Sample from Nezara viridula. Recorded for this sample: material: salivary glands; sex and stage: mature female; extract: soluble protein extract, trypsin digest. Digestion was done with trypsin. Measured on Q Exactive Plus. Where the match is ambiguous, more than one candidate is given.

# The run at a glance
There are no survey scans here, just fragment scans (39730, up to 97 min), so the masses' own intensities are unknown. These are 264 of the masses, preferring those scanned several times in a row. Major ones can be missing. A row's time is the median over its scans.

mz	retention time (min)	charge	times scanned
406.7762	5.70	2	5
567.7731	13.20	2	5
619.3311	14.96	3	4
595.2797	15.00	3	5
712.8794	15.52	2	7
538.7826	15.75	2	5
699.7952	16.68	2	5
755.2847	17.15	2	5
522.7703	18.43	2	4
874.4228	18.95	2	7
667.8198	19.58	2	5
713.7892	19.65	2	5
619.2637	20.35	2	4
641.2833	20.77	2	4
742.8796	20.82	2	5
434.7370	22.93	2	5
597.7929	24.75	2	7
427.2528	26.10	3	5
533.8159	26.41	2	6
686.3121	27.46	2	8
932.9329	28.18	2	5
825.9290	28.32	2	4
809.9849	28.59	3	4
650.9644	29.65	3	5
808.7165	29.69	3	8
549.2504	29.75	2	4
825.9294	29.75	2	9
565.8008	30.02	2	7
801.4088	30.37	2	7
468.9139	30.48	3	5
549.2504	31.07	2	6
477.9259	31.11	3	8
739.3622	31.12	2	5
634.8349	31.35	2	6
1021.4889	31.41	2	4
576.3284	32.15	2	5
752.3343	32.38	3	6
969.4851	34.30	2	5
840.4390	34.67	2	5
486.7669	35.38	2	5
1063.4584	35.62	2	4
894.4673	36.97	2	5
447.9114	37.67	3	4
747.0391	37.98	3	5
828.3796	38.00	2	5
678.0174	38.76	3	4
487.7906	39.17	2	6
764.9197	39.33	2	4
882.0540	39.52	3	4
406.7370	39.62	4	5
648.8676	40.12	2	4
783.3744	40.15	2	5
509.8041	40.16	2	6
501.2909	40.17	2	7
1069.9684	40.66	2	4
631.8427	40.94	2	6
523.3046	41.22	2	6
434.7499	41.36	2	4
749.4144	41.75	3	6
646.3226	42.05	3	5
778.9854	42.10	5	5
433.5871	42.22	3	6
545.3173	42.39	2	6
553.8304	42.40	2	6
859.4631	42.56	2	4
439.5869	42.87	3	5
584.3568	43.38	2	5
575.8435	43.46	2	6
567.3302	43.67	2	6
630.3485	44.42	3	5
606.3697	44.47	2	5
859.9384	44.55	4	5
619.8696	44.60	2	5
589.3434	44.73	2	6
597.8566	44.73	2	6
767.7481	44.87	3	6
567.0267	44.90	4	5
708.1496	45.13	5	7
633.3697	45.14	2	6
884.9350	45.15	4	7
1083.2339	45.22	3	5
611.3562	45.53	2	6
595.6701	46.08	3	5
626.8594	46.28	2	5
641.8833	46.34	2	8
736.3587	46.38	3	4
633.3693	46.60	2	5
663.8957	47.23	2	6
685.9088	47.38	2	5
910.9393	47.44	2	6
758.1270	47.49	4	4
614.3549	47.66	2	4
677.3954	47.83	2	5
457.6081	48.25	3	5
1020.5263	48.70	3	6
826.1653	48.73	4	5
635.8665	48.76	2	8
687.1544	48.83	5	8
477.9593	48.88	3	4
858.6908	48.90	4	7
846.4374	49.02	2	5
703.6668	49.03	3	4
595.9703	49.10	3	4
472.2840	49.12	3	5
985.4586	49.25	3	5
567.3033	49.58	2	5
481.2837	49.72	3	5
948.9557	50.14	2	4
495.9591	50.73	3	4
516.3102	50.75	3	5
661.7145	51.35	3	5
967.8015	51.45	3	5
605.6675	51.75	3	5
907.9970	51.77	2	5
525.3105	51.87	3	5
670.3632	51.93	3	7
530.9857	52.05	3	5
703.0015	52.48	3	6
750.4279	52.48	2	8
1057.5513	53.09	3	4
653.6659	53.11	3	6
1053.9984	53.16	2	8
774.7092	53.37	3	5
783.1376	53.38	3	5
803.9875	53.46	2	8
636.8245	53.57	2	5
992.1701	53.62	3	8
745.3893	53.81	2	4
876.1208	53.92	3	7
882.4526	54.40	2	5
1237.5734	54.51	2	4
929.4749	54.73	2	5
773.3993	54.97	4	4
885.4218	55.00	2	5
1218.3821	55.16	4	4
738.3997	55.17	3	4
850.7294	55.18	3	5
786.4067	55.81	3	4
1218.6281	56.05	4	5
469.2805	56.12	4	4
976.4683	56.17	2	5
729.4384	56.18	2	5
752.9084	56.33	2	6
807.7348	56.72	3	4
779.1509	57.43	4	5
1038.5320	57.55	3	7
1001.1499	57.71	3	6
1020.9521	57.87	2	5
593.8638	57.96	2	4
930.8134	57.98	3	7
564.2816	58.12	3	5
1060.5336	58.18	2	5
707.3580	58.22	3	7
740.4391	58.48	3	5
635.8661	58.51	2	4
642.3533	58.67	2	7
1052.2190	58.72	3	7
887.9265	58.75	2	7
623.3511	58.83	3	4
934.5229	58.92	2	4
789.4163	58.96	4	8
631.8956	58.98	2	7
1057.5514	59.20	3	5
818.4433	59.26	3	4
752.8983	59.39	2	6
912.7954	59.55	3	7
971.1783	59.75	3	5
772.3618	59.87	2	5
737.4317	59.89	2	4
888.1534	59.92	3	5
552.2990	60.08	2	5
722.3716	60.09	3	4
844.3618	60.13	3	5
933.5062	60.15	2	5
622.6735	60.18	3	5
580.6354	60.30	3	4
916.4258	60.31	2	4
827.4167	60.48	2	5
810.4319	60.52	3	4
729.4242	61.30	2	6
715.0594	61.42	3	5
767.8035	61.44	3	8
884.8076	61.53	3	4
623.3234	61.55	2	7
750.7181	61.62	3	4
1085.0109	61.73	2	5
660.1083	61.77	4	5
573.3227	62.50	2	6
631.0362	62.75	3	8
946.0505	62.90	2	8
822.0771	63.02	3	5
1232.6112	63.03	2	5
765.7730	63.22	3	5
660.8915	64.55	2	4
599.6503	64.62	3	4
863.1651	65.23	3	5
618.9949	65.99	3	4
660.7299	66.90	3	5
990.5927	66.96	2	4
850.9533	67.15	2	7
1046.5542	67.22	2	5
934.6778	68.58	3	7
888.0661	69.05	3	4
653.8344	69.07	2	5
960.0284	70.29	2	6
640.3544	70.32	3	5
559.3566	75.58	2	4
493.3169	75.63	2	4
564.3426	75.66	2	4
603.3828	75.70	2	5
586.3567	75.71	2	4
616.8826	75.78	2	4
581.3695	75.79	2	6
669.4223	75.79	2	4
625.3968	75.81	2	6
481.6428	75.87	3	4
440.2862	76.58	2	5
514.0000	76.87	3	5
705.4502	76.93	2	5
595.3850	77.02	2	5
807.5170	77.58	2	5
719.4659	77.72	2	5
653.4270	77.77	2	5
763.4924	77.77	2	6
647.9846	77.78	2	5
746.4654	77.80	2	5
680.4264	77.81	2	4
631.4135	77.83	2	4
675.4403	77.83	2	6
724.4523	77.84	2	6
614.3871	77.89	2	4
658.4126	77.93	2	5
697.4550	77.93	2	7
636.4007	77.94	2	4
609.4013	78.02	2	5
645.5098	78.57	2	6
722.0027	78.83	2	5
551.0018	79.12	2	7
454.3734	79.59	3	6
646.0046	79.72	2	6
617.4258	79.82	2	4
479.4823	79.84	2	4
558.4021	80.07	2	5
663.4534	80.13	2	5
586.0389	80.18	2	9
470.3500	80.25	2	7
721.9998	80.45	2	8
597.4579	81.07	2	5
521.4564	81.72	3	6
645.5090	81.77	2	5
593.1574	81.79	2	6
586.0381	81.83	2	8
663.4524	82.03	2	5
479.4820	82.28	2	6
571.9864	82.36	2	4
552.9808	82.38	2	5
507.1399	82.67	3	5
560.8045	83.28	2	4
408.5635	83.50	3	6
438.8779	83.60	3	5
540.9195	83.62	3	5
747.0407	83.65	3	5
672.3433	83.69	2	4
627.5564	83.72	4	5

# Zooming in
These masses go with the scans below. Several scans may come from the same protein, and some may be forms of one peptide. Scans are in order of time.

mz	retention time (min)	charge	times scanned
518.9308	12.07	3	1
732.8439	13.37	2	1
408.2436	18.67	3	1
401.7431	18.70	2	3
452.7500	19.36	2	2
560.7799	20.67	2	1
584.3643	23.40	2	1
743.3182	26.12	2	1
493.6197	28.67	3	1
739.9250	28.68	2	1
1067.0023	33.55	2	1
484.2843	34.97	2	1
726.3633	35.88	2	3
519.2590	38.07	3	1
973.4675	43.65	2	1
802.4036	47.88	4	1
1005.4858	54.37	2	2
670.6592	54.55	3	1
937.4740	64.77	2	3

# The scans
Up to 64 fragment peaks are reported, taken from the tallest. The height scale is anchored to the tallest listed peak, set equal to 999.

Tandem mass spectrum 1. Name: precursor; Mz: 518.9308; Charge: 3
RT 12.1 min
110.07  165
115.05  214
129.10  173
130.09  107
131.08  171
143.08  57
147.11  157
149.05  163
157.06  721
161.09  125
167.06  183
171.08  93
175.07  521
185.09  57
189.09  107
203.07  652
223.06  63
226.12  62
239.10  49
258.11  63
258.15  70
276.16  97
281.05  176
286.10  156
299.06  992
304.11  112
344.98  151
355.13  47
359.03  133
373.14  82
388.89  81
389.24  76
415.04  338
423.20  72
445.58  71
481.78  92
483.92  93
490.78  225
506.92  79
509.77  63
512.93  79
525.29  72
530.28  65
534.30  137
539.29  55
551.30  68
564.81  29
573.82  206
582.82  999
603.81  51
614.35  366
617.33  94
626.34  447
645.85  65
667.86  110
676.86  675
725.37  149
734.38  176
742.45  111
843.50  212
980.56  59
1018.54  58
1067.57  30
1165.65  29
Rank 1: SDTSPSHTKPQLEK
How sure: 99%
Peak identities:
110.07: imm. H
129.10: y1-H2O
130.09: y1-NH3
147.11: y1
161.09: internal TS-CO
171.08: internal TS-H2O
175.07: a2
185.09: internal SP
189.09: internal TS
203.07: b2
226.12: internal PQ
258.15: y2-H2O
276.16: y2
286.10: b3-H2O
304.11: b3
373.14: b4-H2O
389.24: y3
423.20: internal PSHT
481.78: y8-H2O++
490.78: y8++
512.93: prec-H2O+++
525.29: y9-H2O++
534.30: y9++
551.30: internal PSHTK
573.82: y10-H2O++
582.82: y10++
614.35: y5
617.33: y11-H2O++
626.34: y11++
667.86: y12-H2O++
676.86: y12++
725.37: y13-H2O++
734.38: y13++
742.45: y6
843.50: y7
980.56: y8

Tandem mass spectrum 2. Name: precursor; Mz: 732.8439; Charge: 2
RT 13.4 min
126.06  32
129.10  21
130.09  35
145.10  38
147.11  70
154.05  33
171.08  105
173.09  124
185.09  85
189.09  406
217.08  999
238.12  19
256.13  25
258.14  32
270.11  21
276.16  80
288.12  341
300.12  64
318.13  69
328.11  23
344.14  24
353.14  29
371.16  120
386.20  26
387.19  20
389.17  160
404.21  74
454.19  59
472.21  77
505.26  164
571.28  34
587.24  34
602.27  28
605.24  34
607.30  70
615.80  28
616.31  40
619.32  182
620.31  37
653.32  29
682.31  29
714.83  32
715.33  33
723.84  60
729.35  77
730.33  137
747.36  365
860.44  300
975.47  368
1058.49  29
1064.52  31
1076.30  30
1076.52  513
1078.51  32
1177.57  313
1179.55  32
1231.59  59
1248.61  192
Rank 1: SEATTDIQNTQEK
How sure: 99%
Peak identities:
129.10: y1-H2O
130.09: y1-NH3
145.10: internal AT-CO
147.11: y1
173.09: internal AT
189.09: a2
217.08: b2
258.14: y2-H2O
270.11: b3-H2O
276.16: y2
288.12: b3
300.12: internal TTD-H2O
318.13: internal TTD
371.16: b4-H2O
386.20: y3-H2O
387.19: y3-NH3
389.17: b4
404.21: y3
472.21: b5-H2O
505.26: y4
587.24: b6-H2O
602.27: y5-NH3
605.24: b6
615.80: y11-H2O++
616.31: y11-H2O++ iso1
723.84: prec-H2O++
729.35: y6-H2O
730.33: y6-NH3
747.36: y6
860.44: y7
975.47: y8
1076.52: y9
1177.57: y10
1231.59: y11-NH3
1248.61: y11

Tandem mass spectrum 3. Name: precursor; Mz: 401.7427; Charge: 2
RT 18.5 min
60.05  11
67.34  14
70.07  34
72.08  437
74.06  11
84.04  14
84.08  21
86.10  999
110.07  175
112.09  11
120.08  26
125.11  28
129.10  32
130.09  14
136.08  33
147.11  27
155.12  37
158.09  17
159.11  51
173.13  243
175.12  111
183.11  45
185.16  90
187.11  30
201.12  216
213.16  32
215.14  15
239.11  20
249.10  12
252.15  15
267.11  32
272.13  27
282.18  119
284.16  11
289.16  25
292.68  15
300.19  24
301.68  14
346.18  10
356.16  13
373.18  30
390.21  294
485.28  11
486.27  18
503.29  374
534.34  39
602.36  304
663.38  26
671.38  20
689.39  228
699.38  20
Rank 1: LSVITNR
How sure: 99%
Peak identities:
60.05: imm. S
72.08: imm. V
74.06: imm. T
86.10: imm. L/I
112.09: imm. R-NH3
158.09: y1-NH3
159.11: internal SV-CO
173.13: a2
175.12: y1
183.11: b2-H2O
185.16: internal VI-CO
187.11: internal SV
201.12: b2
213.16: internal VI
215.14: internal IT
252.15: y4++
272.13: y2-NH3
282.18: b3-H2O
289.16: y2
292.68: y5-H2O++
300.19: b3
301.68: y5++
373.18: y3-NH3
390.21: y3
485.28: y4-H2O
486.27: y4-NH3
503.29: y4
602.36: y5
671.38: y6-H2O
689.39: y6

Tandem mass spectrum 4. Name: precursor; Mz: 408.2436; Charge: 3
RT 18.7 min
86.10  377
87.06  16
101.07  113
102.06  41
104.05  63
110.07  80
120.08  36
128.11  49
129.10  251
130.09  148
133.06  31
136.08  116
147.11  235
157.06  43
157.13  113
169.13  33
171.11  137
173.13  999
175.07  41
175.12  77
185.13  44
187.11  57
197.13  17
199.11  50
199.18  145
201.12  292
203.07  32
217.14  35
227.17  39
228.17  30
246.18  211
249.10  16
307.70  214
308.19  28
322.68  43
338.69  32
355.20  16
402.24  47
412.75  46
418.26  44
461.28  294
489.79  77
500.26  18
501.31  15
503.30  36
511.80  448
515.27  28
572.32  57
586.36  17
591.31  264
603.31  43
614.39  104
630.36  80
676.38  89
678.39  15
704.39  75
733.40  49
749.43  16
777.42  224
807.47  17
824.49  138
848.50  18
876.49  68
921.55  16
Rank 1: TVTPPRPVEVK
How sure: 99%
Peak identities:
102.06: imm. E
129.10: y1-H2O
130.09: y1-NH3
147.11: y1
169.13: internal PV-CO
171.11: internal TP-CO
173.13: a2
197.13: internal PV
199.11: internal TP
201.12: b2
228.17: y2-H2O
246.18: y2
402.24: prec-H2O+++
412.75: y7++
461.28: y8++
511.80: y9++
676.38: internal PPRPVE
678.39: internal PRPVEV
749.43: b7
807.47: y7-NH3
824.49: y7
848.50: b8
921.55: y8

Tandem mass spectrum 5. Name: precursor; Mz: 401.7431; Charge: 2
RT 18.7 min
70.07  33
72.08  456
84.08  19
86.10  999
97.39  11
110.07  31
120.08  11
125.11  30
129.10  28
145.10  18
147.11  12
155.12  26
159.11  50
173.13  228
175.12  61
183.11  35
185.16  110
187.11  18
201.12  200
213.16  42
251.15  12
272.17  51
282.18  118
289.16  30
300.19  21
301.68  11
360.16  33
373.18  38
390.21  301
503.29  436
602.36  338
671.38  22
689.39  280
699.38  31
The same precursor as scan 3 and at about the same time. The peaks in common include that scan's b3, y1, y2, y3, y4, y5, y5++ and y6.
Rank 1: LSVITNR
How sure: 99%
Peak identities:
72.08: imm. V
86.10: imm. L/I
159.11: internal SV-CO
173.13: a2
175.12: y1
183.11: b2-H2O
185.16: internal VI-CO
187.11: internal SV
201.12: b2
213.16: internal VI
282.18: b3-H2O
289.16: y2
300.19: b3
301.68: y5++
373.18: y3-NH3
390.21: y3
503.29: y4
602.36: y5
671.38: y6-H2O
689.39: y6

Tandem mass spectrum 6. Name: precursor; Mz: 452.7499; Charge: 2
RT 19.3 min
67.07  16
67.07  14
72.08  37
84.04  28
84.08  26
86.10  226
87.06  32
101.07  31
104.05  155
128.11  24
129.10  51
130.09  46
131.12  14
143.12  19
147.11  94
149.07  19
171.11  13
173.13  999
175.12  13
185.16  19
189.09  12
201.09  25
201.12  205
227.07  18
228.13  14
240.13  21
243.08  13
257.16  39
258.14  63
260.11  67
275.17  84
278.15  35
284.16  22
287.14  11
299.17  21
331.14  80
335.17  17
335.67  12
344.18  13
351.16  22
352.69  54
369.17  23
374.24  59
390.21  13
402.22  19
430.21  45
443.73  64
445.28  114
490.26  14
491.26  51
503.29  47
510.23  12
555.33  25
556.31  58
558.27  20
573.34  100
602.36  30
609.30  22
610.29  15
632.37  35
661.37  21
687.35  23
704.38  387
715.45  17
Rank 1: SIMQAVQK
How sure: 99%
Peak identities:
72.08: imm. V
84.04: imm. Q-NH3
84.08: imm. K-NH3
86.10: imm. L/I
101.07: imm. Q
104.05: imm. M
129.10: y1-H2O
130.09: y1-NH3
143.12: internal AV-CO
147.11: y1
171.11: internal AV
173.13: a2
201.12: b2
228.13: internal VQ
257.16: y2-H2O
258.14: y2-NH3
260.11: internal MQ
275.17: y2
299.17: internal QAV
331.14: internal MQA
344.18: y6-NH3++
352.69: y6++
374.24: y3
430.21: internal MQAV
445.28: y4
556.31: y5-NH3
573.34: y5
687.35: y6-NH3
704.38: y6

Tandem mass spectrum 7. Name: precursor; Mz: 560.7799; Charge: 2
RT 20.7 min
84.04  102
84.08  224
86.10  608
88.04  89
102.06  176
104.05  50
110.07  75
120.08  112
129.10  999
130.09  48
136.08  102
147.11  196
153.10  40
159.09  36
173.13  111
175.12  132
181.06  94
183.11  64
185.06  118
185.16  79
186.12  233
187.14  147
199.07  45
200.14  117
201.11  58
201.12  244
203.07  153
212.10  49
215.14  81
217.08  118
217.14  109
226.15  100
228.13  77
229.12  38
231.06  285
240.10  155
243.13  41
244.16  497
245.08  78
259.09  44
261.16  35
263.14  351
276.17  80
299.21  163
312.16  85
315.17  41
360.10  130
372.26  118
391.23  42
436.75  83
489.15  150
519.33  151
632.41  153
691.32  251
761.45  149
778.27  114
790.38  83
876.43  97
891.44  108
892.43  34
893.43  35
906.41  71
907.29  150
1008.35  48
Rank 1: DDEEIFKPK
How sure: 99%
Peak identities:
84.04: imm. E-H2O
84.08: imm. K-NH3
86.10: imm. L/I
88.04: a1
102.06: imm. E
120.08: imm. F
129.10: y1-H2O
130.09: y1-NH3
147.11: y1
203.07: a2
226.15: y2-H2O
231.06: b2
244.16: y2
360.10: b3
372.26: y3
436.75: y7-H2O++
489.15: b4
519.33: y4
632.41: y5
761.45: y6

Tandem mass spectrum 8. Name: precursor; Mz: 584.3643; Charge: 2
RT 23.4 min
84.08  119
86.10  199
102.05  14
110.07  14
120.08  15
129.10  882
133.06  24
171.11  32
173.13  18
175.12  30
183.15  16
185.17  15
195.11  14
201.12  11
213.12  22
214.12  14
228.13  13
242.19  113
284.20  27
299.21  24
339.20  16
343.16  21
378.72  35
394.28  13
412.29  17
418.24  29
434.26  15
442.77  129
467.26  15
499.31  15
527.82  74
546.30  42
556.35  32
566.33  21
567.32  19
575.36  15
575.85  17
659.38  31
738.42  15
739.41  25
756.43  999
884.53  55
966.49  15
Rank 1: LGLKPIQGVSR
How sure: 99%
Peak identities:
84.08: imm. K-NH3
86.10: imm. L/I
171.11: b2
175.12: y1
242.19: internal LK
284.20: b3
299.21: internal GLK
339.20: internal PIQ
378.72: y7++
394.28: b4-H2O
412.29: b4
418.24: y4
434.26: y8-NH3++
442.77: y8++
499.31: y9++
527.82: y10++
546.30: y5
575.36: prec-H2O++
575.85: prec-NH3++
659.38: y6
738.42: y7-H2O
739.41: y7-NH3
756.43: y7
884.53: y8

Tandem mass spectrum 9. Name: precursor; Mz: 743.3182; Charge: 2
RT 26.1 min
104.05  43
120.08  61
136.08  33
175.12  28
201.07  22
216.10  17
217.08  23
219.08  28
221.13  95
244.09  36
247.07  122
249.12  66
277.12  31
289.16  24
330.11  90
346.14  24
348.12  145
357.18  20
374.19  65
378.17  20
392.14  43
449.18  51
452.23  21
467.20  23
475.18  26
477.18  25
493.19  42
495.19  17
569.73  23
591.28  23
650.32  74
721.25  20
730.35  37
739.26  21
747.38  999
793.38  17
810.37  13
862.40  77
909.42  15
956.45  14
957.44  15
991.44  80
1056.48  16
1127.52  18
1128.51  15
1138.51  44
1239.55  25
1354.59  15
Rank 1: MDTFEDPPTYNR
How sure: 99%
Peak identities:
104.05: imm. M
120.08: imm. F
136.08: imm. Y
175.12: y1
217.08: internal DT
219.08: a2
221.13: internal TF-CO
247.07: b2
249.12: internal TF
277.12: internal FE
289.16: y2
330.11: b3-H2O
348.12: b3
374.19: y6++
378.17: internal TFE
392.14: internal FED
452.23: y3
467.20: a4
477.18: b4-H2O
493.19: internal DTFE
495.19: b4
650.32: y5
721.25: b6-H2O
730.35: y6-NH3
739.26: b6
747.38: y6
862.40: y7
991.44: y8
1138.51: y9
1354.59: y11

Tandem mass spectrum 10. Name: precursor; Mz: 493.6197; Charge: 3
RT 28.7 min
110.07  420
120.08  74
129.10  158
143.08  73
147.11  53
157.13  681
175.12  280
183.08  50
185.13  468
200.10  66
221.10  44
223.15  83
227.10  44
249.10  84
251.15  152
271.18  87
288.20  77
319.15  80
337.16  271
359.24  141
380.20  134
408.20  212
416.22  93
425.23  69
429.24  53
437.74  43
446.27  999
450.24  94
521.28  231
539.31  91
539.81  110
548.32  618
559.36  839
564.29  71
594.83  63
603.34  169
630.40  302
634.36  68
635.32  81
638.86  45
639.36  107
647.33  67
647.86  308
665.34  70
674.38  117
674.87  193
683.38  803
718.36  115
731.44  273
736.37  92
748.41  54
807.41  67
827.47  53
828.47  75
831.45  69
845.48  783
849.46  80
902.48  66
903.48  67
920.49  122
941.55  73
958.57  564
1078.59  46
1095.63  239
Rank 1: IAAQHLNTAISALR
How sure: 99%
Peak identities:
110.07: imm. H
143.08: internal AA
157.13: a2
175.12: y1
185.13: b2
200.10: internal AQ
223.15: internal HL-CO
251.15: internal HL
271.18: y2-NH3
288.20: y2
337.16: internal AQH
359.24: y3
408.20: internal AAQH
416.22: b8-H2O++
425.23: b8++
429.24: y4-NH3
446.27: y4
450.24: internal AQHL
521.28: b5
539.31: y10-H2O++
539.81: y10-NH3++
548.32: y10++
559.36: y5
603.34: y11-H2O++
630.40: y6
634.36: b6
638.86: y12-H2O++
639.36: y12-NH3++
647.86: y12++
674.38: y13-H2O++
674.87: y13-NH3++
683.38: y13++
731.44: y7
748.41: b7
827.47: y8-H2O
831.45: b8-H2O
845.48: y8
849.46: b8
902.48: b9-H2O
903.48: b9-H2O iso1
920.49: b9
958.57: y9
1078.59: y10-NH3
1095.63: y10

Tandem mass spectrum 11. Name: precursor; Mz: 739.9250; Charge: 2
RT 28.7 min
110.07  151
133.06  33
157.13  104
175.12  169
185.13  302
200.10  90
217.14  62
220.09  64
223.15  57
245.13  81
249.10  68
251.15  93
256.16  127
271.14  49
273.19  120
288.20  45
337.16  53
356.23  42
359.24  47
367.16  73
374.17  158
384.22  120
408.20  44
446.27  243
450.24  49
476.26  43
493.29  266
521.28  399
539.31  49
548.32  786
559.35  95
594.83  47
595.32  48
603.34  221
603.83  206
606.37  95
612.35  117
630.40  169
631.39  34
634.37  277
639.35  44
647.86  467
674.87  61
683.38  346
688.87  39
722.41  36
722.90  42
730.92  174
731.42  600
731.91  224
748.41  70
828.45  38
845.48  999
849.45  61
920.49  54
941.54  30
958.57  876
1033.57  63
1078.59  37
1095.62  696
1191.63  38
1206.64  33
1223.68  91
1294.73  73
The same neutral mass as scan 10, at another charge and at about the same time. The peaks in common include that scan's y4, y5, y8, y9, y10, y10++, y12++ and y13++.
Rank 1: IAAQHLNTAISALR
How sure: 99%
Peak identities:
110.07: imm. H
157.13: a2
175.12: y1
185.13: b2
200.10: internal AQ
223.15: internal HL-CO
251.15: internal HL
256.16: b3
271.14: internal AAQ
288.20: y2
337.16: internal AQH
356.23: a4
359.24: y3
384.22: b4
408.20: internal AAQH
446.27: y4
450.24: internal AQHL
493.29: a5
521.28: b5
539.31: y10-H2O++
548.32: y10++
559.35: y5
603.34: y11-H2O++
603.83: y11-NH3++
606.37: a6
612.35: y11++
634.37: b6
639.35: y12-NH3++
647.86: y12++
674.87: y13-NH3++
683.38: y13++
730.92: prec-H2O++
748.41: b7
828.45: y8-NH3
845.48: y8
849.45: b8
920.49: b9
941.54: y9-NH3
958.57: y9
1033.57: b10
1078.59: y10-NH3
1095.62: y10
1223.68: y11
1294.73: y12

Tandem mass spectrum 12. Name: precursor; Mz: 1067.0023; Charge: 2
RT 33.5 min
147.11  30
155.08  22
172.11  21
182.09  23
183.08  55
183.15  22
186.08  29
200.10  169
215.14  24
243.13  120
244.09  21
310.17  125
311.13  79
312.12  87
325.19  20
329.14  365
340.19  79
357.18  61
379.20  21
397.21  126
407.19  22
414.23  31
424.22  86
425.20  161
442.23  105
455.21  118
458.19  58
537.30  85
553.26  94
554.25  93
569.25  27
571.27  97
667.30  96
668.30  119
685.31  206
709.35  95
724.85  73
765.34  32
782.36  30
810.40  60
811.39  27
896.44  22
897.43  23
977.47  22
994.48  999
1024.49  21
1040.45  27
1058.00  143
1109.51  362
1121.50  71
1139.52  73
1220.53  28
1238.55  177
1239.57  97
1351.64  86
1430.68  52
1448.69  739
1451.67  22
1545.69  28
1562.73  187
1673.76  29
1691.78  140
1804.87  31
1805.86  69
Rank 1: QAEIENPLEDPSTGDQVYK
How sure: 99%
Peak identities:
147.11: y1
172.11: a2
182.09: b2-H2O
183.08: b2-NH3
200.10: b2
215.14: internal EI-CO
243.13: internal EI
244.09: internal EN
310.17: y2
311.13: b3-H2O
312.12: b3-NH3
325.19: internal NPL
329.14: b3
340.19: internal PLE
357.18: internal IEN
414.23: a4
424.22: b4-H2O
425.20: b4-NH3
442.23: b4
455.21: internal PLED
458.19: internal PSTGD
537.30: y4
553.26: b5-H2O
554.25: b5-NH3
571.27: b5
667.30: b6-H2O
685.31: b6
709.35: y6
724.85: y13++
765.34: b7-NH3
782.36: b7
810.40: y7
897.43: y8
994.48: y9
1024.49: b9
1058.00: prec-H2O++
1109.51: y10
1121.50: b10-H2O
1139.52: b10
1220.53: y11-H2O
1238.55: y11
1351.64: y12
1430.68: y13-H2O
1448.69: y13
1545.69: y14-NH3
1562.73: y14
1673.76: y15-H2O
1691.78: y15
1804.87: y16

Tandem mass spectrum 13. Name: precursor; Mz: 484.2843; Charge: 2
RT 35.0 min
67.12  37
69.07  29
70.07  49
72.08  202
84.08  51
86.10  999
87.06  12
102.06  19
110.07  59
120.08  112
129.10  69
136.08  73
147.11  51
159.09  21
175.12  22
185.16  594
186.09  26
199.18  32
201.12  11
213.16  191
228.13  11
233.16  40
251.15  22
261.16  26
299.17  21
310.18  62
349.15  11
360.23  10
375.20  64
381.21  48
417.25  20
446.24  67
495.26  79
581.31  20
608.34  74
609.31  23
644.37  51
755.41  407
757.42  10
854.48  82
Rank 1: IVFLNAYK
How sure: 99%
Peak identities:
72.08: imm. V
84.08: imm. K-NH3
86.10: imm. L/I
87.06: imm. N
120.08: imm. F
129.10: y1-H2O
136.08: imm. Y
147.11: y1
185.16: a2
186.09: internal NA
213.16: b2
228.13: internal LN
233.16: internal FL-CO
261.16: internal FL
299.17: internal LNA
310.18: y2
349.15: internal NAY
360.23: b3
375.20: internal FLN
381.21: y3
446.24: internal FLNA
495.26: y4
608.34: y5
755.41: y6
854.48: y7

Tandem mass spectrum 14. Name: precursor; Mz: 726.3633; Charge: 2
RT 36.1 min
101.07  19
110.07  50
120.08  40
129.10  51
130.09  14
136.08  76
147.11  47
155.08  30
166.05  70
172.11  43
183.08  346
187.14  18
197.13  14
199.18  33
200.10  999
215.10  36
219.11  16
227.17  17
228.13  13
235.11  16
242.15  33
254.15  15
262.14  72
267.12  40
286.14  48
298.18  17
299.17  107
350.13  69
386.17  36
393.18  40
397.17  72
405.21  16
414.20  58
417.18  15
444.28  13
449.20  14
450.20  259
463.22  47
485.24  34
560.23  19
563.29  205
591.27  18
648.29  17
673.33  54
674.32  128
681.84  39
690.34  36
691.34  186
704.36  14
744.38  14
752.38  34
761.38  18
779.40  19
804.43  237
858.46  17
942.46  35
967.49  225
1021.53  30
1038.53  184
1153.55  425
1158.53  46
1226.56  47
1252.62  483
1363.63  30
Rank 1: AQVDAYIQIGMDK
How sure: 99%
Peak identities:
101.07: imm. Q
129.10: y1-H2O
130.09: y1-NH3
136.08: imm. Y
147.11: y1
172.11: a2
183.08: b2-NH3
200.10: b2
215.10: internal VD
228.13: internal QV
235.11: internal AY
242.15: internal IQ
262.14: y2
286.14: internal VDA
299.17: b3
350.13: internal DAY
393.18: y3
397.17: b4-NH3
405.21: internal YIQ
414.20: b4
417.18: internal IGMD
449.20: internal VDAY
450.20: y4
463.22: internal DAYI
485.24: b5
563.29: y5
648.29: b6
673.33: y6-H2O
674.32: y6-NH3
681.84: y12-H2O++
691.34: y6
761.38: b7
804.43: y7
967.49: y8
1038.53: y9
1153.55: y10
1252.62: y11

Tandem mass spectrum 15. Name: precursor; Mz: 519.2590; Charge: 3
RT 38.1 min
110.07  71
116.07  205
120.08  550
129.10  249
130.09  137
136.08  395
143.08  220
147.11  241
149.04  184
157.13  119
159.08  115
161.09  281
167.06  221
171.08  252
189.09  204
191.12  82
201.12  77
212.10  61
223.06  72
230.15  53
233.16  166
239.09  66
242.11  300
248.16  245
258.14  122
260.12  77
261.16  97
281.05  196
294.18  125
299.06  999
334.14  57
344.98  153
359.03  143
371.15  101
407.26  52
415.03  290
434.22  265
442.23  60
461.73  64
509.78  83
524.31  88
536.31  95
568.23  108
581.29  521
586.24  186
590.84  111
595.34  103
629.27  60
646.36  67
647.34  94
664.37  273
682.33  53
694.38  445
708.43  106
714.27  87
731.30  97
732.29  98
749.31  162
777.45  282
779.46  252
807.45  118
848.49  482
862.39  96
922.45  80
Rank 1: NPASDTYIIFGETK
How sure: 99%
Peak identities:
116.07: y2-NH3++
120.08: imm. F
129.10: y1-H2O
130.09: y1-NH3
136.08: imm. Y
147.11: y1
212.10: b2
230.15: y2-H2O
248.16: y2
334.14: internal FGE
434.22: y4
568.23: b6-H2O
581.29: y5
586.24: b6
694.38: y6
731.30: b7-H2O
749.31: b7
807.45: y7
862.39: b8

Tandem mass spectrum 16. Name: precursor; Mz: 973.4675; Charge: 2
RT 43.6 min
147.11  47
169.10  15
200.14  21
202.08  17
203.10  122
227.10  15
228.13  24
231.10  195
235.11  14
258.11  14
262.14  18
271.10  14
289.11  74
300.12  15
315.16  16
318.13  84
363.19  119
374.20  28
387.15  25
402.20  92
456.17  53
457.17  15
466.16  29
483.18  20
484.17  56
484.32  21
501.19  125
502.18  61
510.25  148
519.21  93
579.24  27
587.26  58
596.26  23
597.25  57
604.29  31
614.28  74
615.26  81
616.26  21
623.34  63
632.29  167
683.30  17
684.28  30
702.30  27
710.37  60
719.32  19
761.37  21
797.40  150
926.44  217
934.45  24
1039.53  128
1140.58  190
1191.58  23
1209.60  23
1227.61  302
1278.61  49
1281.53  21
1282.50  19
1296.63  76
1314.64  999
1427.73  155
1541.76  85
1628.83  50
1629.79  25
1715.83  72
Rank 1: TESSNISSTIESSLFTDK
How sure: 99%
Peak identities:
147.11: y1
200.14: internal NI-CO
202.08: internal SN
203.10: a2
228.13: internal NI
231.10: b2
262.14: y2
271.10: internal SSN-H2O
289.11: internal SSN
300.12: b3-H2O
315.16: internal SNI
318.13: b3
363.19: y3
387.15: b4-H2O
402.20: internal SSNI
501.19: b5-H2O
502.18: b5-NH3
510.25: y4
519.21: b5
604.29: a6
614.28: b6-H2O
615.26: b6-NH3
623.34: y5
632.29: b6
702.30: b7-NH3
710.37: y6
719.32: b7
797.40: y7
926.44: y8
1039.53: y9
1140.58: y10
1209.60: y11-H2O
1227.61: y11
1296.63: y12-H2O
1314.64: y12
1427.73: y13
1541.76: y14
1715.83: y16

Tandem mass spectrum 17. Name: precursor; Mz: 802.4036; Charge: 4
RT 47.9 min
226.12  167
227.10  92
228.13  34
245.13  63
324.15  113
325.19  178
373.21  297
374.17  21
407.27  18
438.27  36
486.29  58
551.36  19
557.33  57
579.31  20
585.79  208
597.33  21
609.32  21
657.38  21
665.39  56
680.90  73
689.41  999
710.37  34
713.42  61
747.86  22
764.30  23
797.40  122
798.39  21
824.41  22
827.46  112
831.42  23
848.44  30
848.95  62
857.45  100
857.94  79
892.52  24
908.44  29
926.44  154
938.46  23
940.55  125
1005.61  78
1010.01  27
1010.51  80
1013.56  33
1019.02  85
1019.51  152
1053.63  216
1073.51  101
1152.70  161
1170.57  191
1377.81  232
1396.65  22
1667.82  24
Rank 1: EIKPEPESFGFNKPLPPEPFESTSDFLK
How sure: 90%
Peak identities:
324.15: internal PEP
374.17: internal EPF
407.27: y3
579.31: b5-H2O
585.79: y10++
597.33: b5
609.32: y5
710.37: y6
797.40: y7
848.44: b15-H2O++
848.95: b15-NH3++
857.45: b15++
908.44: y8-H2O
926.44: y8
1010.01: b18-H2O++
1010.51: b18-NH3++
1019.02: b18++
1019.51: b18++ iso1
1073.51: y9
1170.57: y10
1396.65: y12

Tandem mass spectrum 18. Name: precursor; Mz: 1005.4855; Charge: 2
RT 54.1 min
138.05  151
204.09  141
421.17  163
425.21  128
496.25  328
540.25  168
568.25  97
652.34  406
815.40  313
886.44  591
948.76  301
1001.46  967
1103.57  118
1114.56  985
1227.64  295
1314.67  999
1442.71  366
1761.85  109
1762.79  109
Rank 1: FTN[Deamidated]GFQSLIDAYGVASYR
How sure: 95%
Peak identities:
421.17: b4
425.21: y3
496.25: y4
540.25: a5
568.25: b5
652.34: y6
815.40: y7
886.44: y8
1001.46: y9
1114.56: y10
1227.64: y11
1314.67: y12
1442.71: y13
1761.85: y16

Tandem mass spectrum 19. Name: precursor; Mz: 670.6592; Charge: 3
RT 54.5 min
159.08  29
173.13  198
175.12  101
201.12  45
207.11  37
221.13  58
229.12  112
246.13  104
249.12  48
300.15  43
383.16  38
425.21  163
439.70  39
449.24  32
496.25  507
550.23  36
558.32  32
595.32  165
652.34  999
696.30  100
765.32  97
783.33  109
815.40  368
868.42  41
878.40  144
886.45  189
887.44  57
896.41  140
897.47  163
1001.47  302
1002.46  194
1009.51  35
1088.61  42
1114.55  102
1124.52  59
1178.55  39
The same neutral mass as scan 18, at another charge and at about the same time. Recurring here: scan 18's y3, y4, y6, y7, y8, y9 and y10.
Rank 1: FTN[Deamidated]GFQSLIDAYGVASYR
How sure: 95%
Peak identities:
159.08: internal AS
173.13: internal SL-CO
175.12: y1
201.12: internal SL
221.13: a2
229.12: internal ID
249.12: b2
300.15: internal IDA
425.21: y3
496.25: y4
550.23: b5-H2O
595.32: y5
652.34: y6
696.30: b6
765.32: b7-H2O
783.33: b7
815.40: y7
868.42: y8-H2O
878.40: b8-H2O
886.45: y8
896.41: b8
1001.47: y9
1009.51: b9
1114.55: y10
1124.52: b10
1178.55: b11-NH3

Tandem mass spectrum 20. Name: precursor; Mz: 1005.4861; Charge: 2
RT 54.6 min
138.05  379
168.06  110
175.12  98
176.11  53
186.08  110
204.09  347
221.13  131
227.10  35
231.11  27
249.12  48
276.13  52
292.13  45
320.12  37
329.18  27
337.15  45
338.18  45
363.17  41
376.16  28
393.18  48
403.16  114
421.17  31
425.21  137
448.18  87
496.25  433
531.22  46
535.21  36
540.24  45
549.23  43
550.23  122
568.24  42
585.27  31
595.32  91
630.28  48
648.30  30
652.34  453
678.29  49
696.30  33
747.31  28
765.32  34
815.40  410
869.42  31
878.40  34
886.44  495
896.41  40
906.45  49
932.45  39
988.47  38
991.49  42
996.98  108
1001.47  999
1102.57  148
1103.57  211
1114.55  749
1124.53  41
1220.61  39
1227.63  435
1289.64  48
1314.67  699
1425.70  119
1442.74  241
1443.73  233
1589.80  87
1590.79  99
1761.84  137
The same precursor as scan 18 and at about the same time. The peaks in common include scan 18's y6, y7, y8, y9, y10, y11, y12 and y16.
Rank 1: FTN[Deamidated]GFQSLIDAYGVASYR
How sure: 90%
Peak identities:
175.12: y1
221.13: a2
231.11: b2-H2O
249.12: b2
276.13: internal FQ
292.13: internal AYG
320.12: internal N[Deamidated]GF
329.18: internal QSL
338.18: y2
363.17: internal FQS
393.18: a4
403.16: b4-H2O
421.17: b4
425.21: y3
448.18: internal N[Deamidated]GFQ
496.25: y4
540.24: a5
550.23: b5-H2O
568.24: b5
595.32: y5
652.34: y6
678.29: b6-H2O
696.30: b6
765.32: b7-H2O
815.40: y7
878.40: b8-H2O
886.44: y8
896.41: b8
991.49: b9-H2O
1001.47: y9
1114.55: y10
1124.53: b10
1227.63: y11
1314.67: y12
1425.70: y13-NH3
1589.80: y14
1590.79: y14 iso1
1761.84: y16

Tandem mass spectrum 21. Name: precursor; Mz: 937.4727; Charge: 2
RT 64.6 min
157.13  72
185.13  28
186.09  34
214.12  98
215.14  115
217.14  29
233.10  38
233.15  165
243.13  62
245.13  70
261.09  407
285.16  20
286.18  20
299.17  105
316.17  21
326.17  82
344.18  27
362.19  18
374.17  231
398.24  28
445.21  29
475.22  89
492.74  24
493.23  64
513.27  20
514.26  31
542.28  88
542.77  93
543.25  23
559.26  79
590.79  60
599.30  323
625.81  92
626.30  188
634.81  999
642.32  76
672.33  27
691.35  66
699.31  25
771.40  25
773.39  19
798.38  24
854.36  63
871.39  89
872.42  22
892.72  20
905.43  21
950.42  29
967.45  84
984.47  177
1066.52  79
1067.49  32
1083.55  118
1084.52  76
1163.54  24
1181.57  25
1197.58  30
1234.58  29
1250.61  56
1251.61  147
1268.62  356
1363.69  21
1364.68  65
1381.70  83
Rank 1: ALTNNQNDIVNAIMELT
How sure: 99%
Peak identities:
157.13: a2
185.13: b2
215.14: y2-H2O
233.15: y2
285.16: internal VNA
286.18: b3
299.17: internal NAI
316.17: internal AIM
344.18: y3-H2O
362.19: y3
374.17: internal IME
398.24: internal IVNA
445.21: internal AIME
475.22: y4-H2O
493.23: y4
514.26: b5
642.32: b6
773.39: y7-H2O
854.36: b8-NH3
871.39: b8
967.45: b9-NH3
984.47: b9
1066.52: b10-NH3
1083.55: b10
1197.58: b11
1250.61: b12-H2O
1251.61: b12-NH3
1268.62: b12
1363.69: b13-H2O
1364.68: b13-NH3
1381.70: b13

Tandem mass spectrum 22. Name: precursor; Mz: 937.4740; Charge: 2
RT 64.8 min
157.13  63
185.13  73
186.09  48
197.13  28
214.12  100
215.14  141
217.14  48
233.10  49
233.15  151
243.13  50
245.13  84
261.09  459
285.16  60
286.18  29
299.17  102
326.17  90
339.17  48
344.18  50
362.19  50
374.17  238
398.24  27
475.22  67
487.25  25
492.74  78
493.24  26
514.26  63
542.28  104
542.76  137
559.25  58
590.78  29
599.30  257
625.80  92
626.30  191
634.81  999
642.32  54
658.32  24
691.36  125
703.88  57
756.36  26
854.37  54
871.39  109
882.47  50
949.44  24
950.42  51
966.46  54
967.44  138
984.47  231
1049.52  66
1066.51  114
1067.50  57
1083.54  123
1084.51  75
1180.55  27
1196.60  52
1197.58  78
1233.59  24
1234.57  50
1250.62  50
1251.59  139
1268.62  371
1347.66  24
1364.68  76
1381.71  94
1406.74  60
The same precursor as scan 21 and at about the same time. Recurring here: scan 21's b9, b10, b11, b12, b13, y2, y3 and y4.
Rank 1: ALTNNQNDIVNAIMELT
How sure: 99%
Peak identities:
157.13: a2
185.13: b2
215.14: y2-H2O
233.15: y2
285.16: internal VNA
286.18: b3
299.17: internal NAI
344.18: y3-H2O
362.19: y3
374.17: internal IME
398.24: internal IVNA
475.22: y4-H2O
487.25: internal IMEL
493.24: y4
514.26: b5
642.32: b6
756.36: b7
854.37: b8-NH3
871.39: b8
966.46: b9-H2O
967.44: b9-NH3
984.47: b9
1066.51: b10-NH3
1083.54: b10
1180.55: b11-NH3
1197.58: b11
1250.62: b12-H2O
1251.59: b12-NH3
1268.62: b12
1364.68: b13-NH3
1381.71: b13

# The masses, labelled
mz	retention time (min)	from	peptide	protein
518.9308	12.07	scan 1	SDTSPSHTKPQLEK	Reticulon-like protein (A0A9P0MWU2)
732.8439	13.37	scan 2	SEATTDIQNTQEK	Reticulon-like protein (A0A9P0MWU2)
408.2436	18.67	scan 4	TVTPPRPVEVK	Reticulon-like protein (A0A9P0MWU2)
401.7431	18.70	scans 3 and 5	LSVITNR	Reticulon-like protein (A0A9P0MWU2)
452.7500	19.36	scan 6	SIMQAVQK	Reticulon-like protein (A0A9P0MWU2)
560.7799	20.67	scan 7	DDEEIFKPK	Reticulon-like protein (A0A9P0MWU2)
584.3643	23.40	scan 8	LGLKPIQGVSR	NAC-A/B domain-containing protein (A0A9P0HL54)
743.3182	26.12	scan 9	MDTFEDPPTYNR	V-type proton ATPase subunit a (A0A9P0MXE6)
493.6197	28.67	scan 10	IAAQHLNTAISALR	Reticulon-like protein (A0A9P0MWU2)
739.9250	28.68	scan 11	IAAQHLNTAISALR	Reticulon-like protein (A0A9P0MWU2)
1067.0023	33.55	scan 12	QAEIENPLEDPSTGDQVYK	V-type proton ATPase subunit a (A0A9P0MXE6)
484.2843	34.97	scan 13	IVFLNAYK	V-type proton ATPase subunit a (A0A9P0MXE6)
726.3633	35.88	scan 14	AQVDAYIQIGMDK	Reticulon-like protein (A0A9P0MWU2)
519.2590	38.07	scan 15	NPASDTYIIFGETK	NAC-A/B domain-containing protein (A0A9P0HL54)
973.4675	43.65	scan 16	TESSNISSTIESSLFTDK	Reticulon-like protein (A0A9P0MWU2)
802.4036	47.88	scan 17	EIKPEPESFGFNKPLPPEPFESTSDFLK	Reticulon-like protein (A0A9P0MWU2)
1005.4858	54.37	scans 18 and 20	FTN[Deamidated]GFQSLIDAYGVASYR	V-type proton ATPase subunit a (A0A9P0MXE6)
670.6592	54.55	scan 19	FTN[Deamidated]GFQSLIDAYGVASYR	V-type proton ATPase subunit a (A0A9P0MXE6)
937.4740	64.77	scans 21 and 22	ALTNNQNDIVNAIMELT	NAC-A/B domain-containing protein (A0A9P0HL54)

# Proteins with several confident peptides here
- Scans 1, 2, 3, 4, 5, 6, 7, 10, 11, 14, 16 and 17: 10 peptides of Reticulon-like protein (NEZAVI_LOCUS14993, A0A9P0MWU2). These scans cover residues 44-75, 116-156, 215-234, 350-357, 385-398 and 451-470 of its 487 residues.
- Scans 8, 15, 21 and 22: 3 peptides of NAC-A/B domain-containing protein (NEZAVI_LOCUS12435, A0A9P0HL54). These scans cover residues 67-77, 98-111 and 183-199 of its 200 residues.
- Scans 9, 12, 13, 18, 19 and 20: 4 peptides of V-type proton ATPase subunit a (NEZAVI_LOCUS14009, A0A9P0MXE6). These scans cover residues 210-228, 366-377, 381-398 and 534-541 of its 846 residues.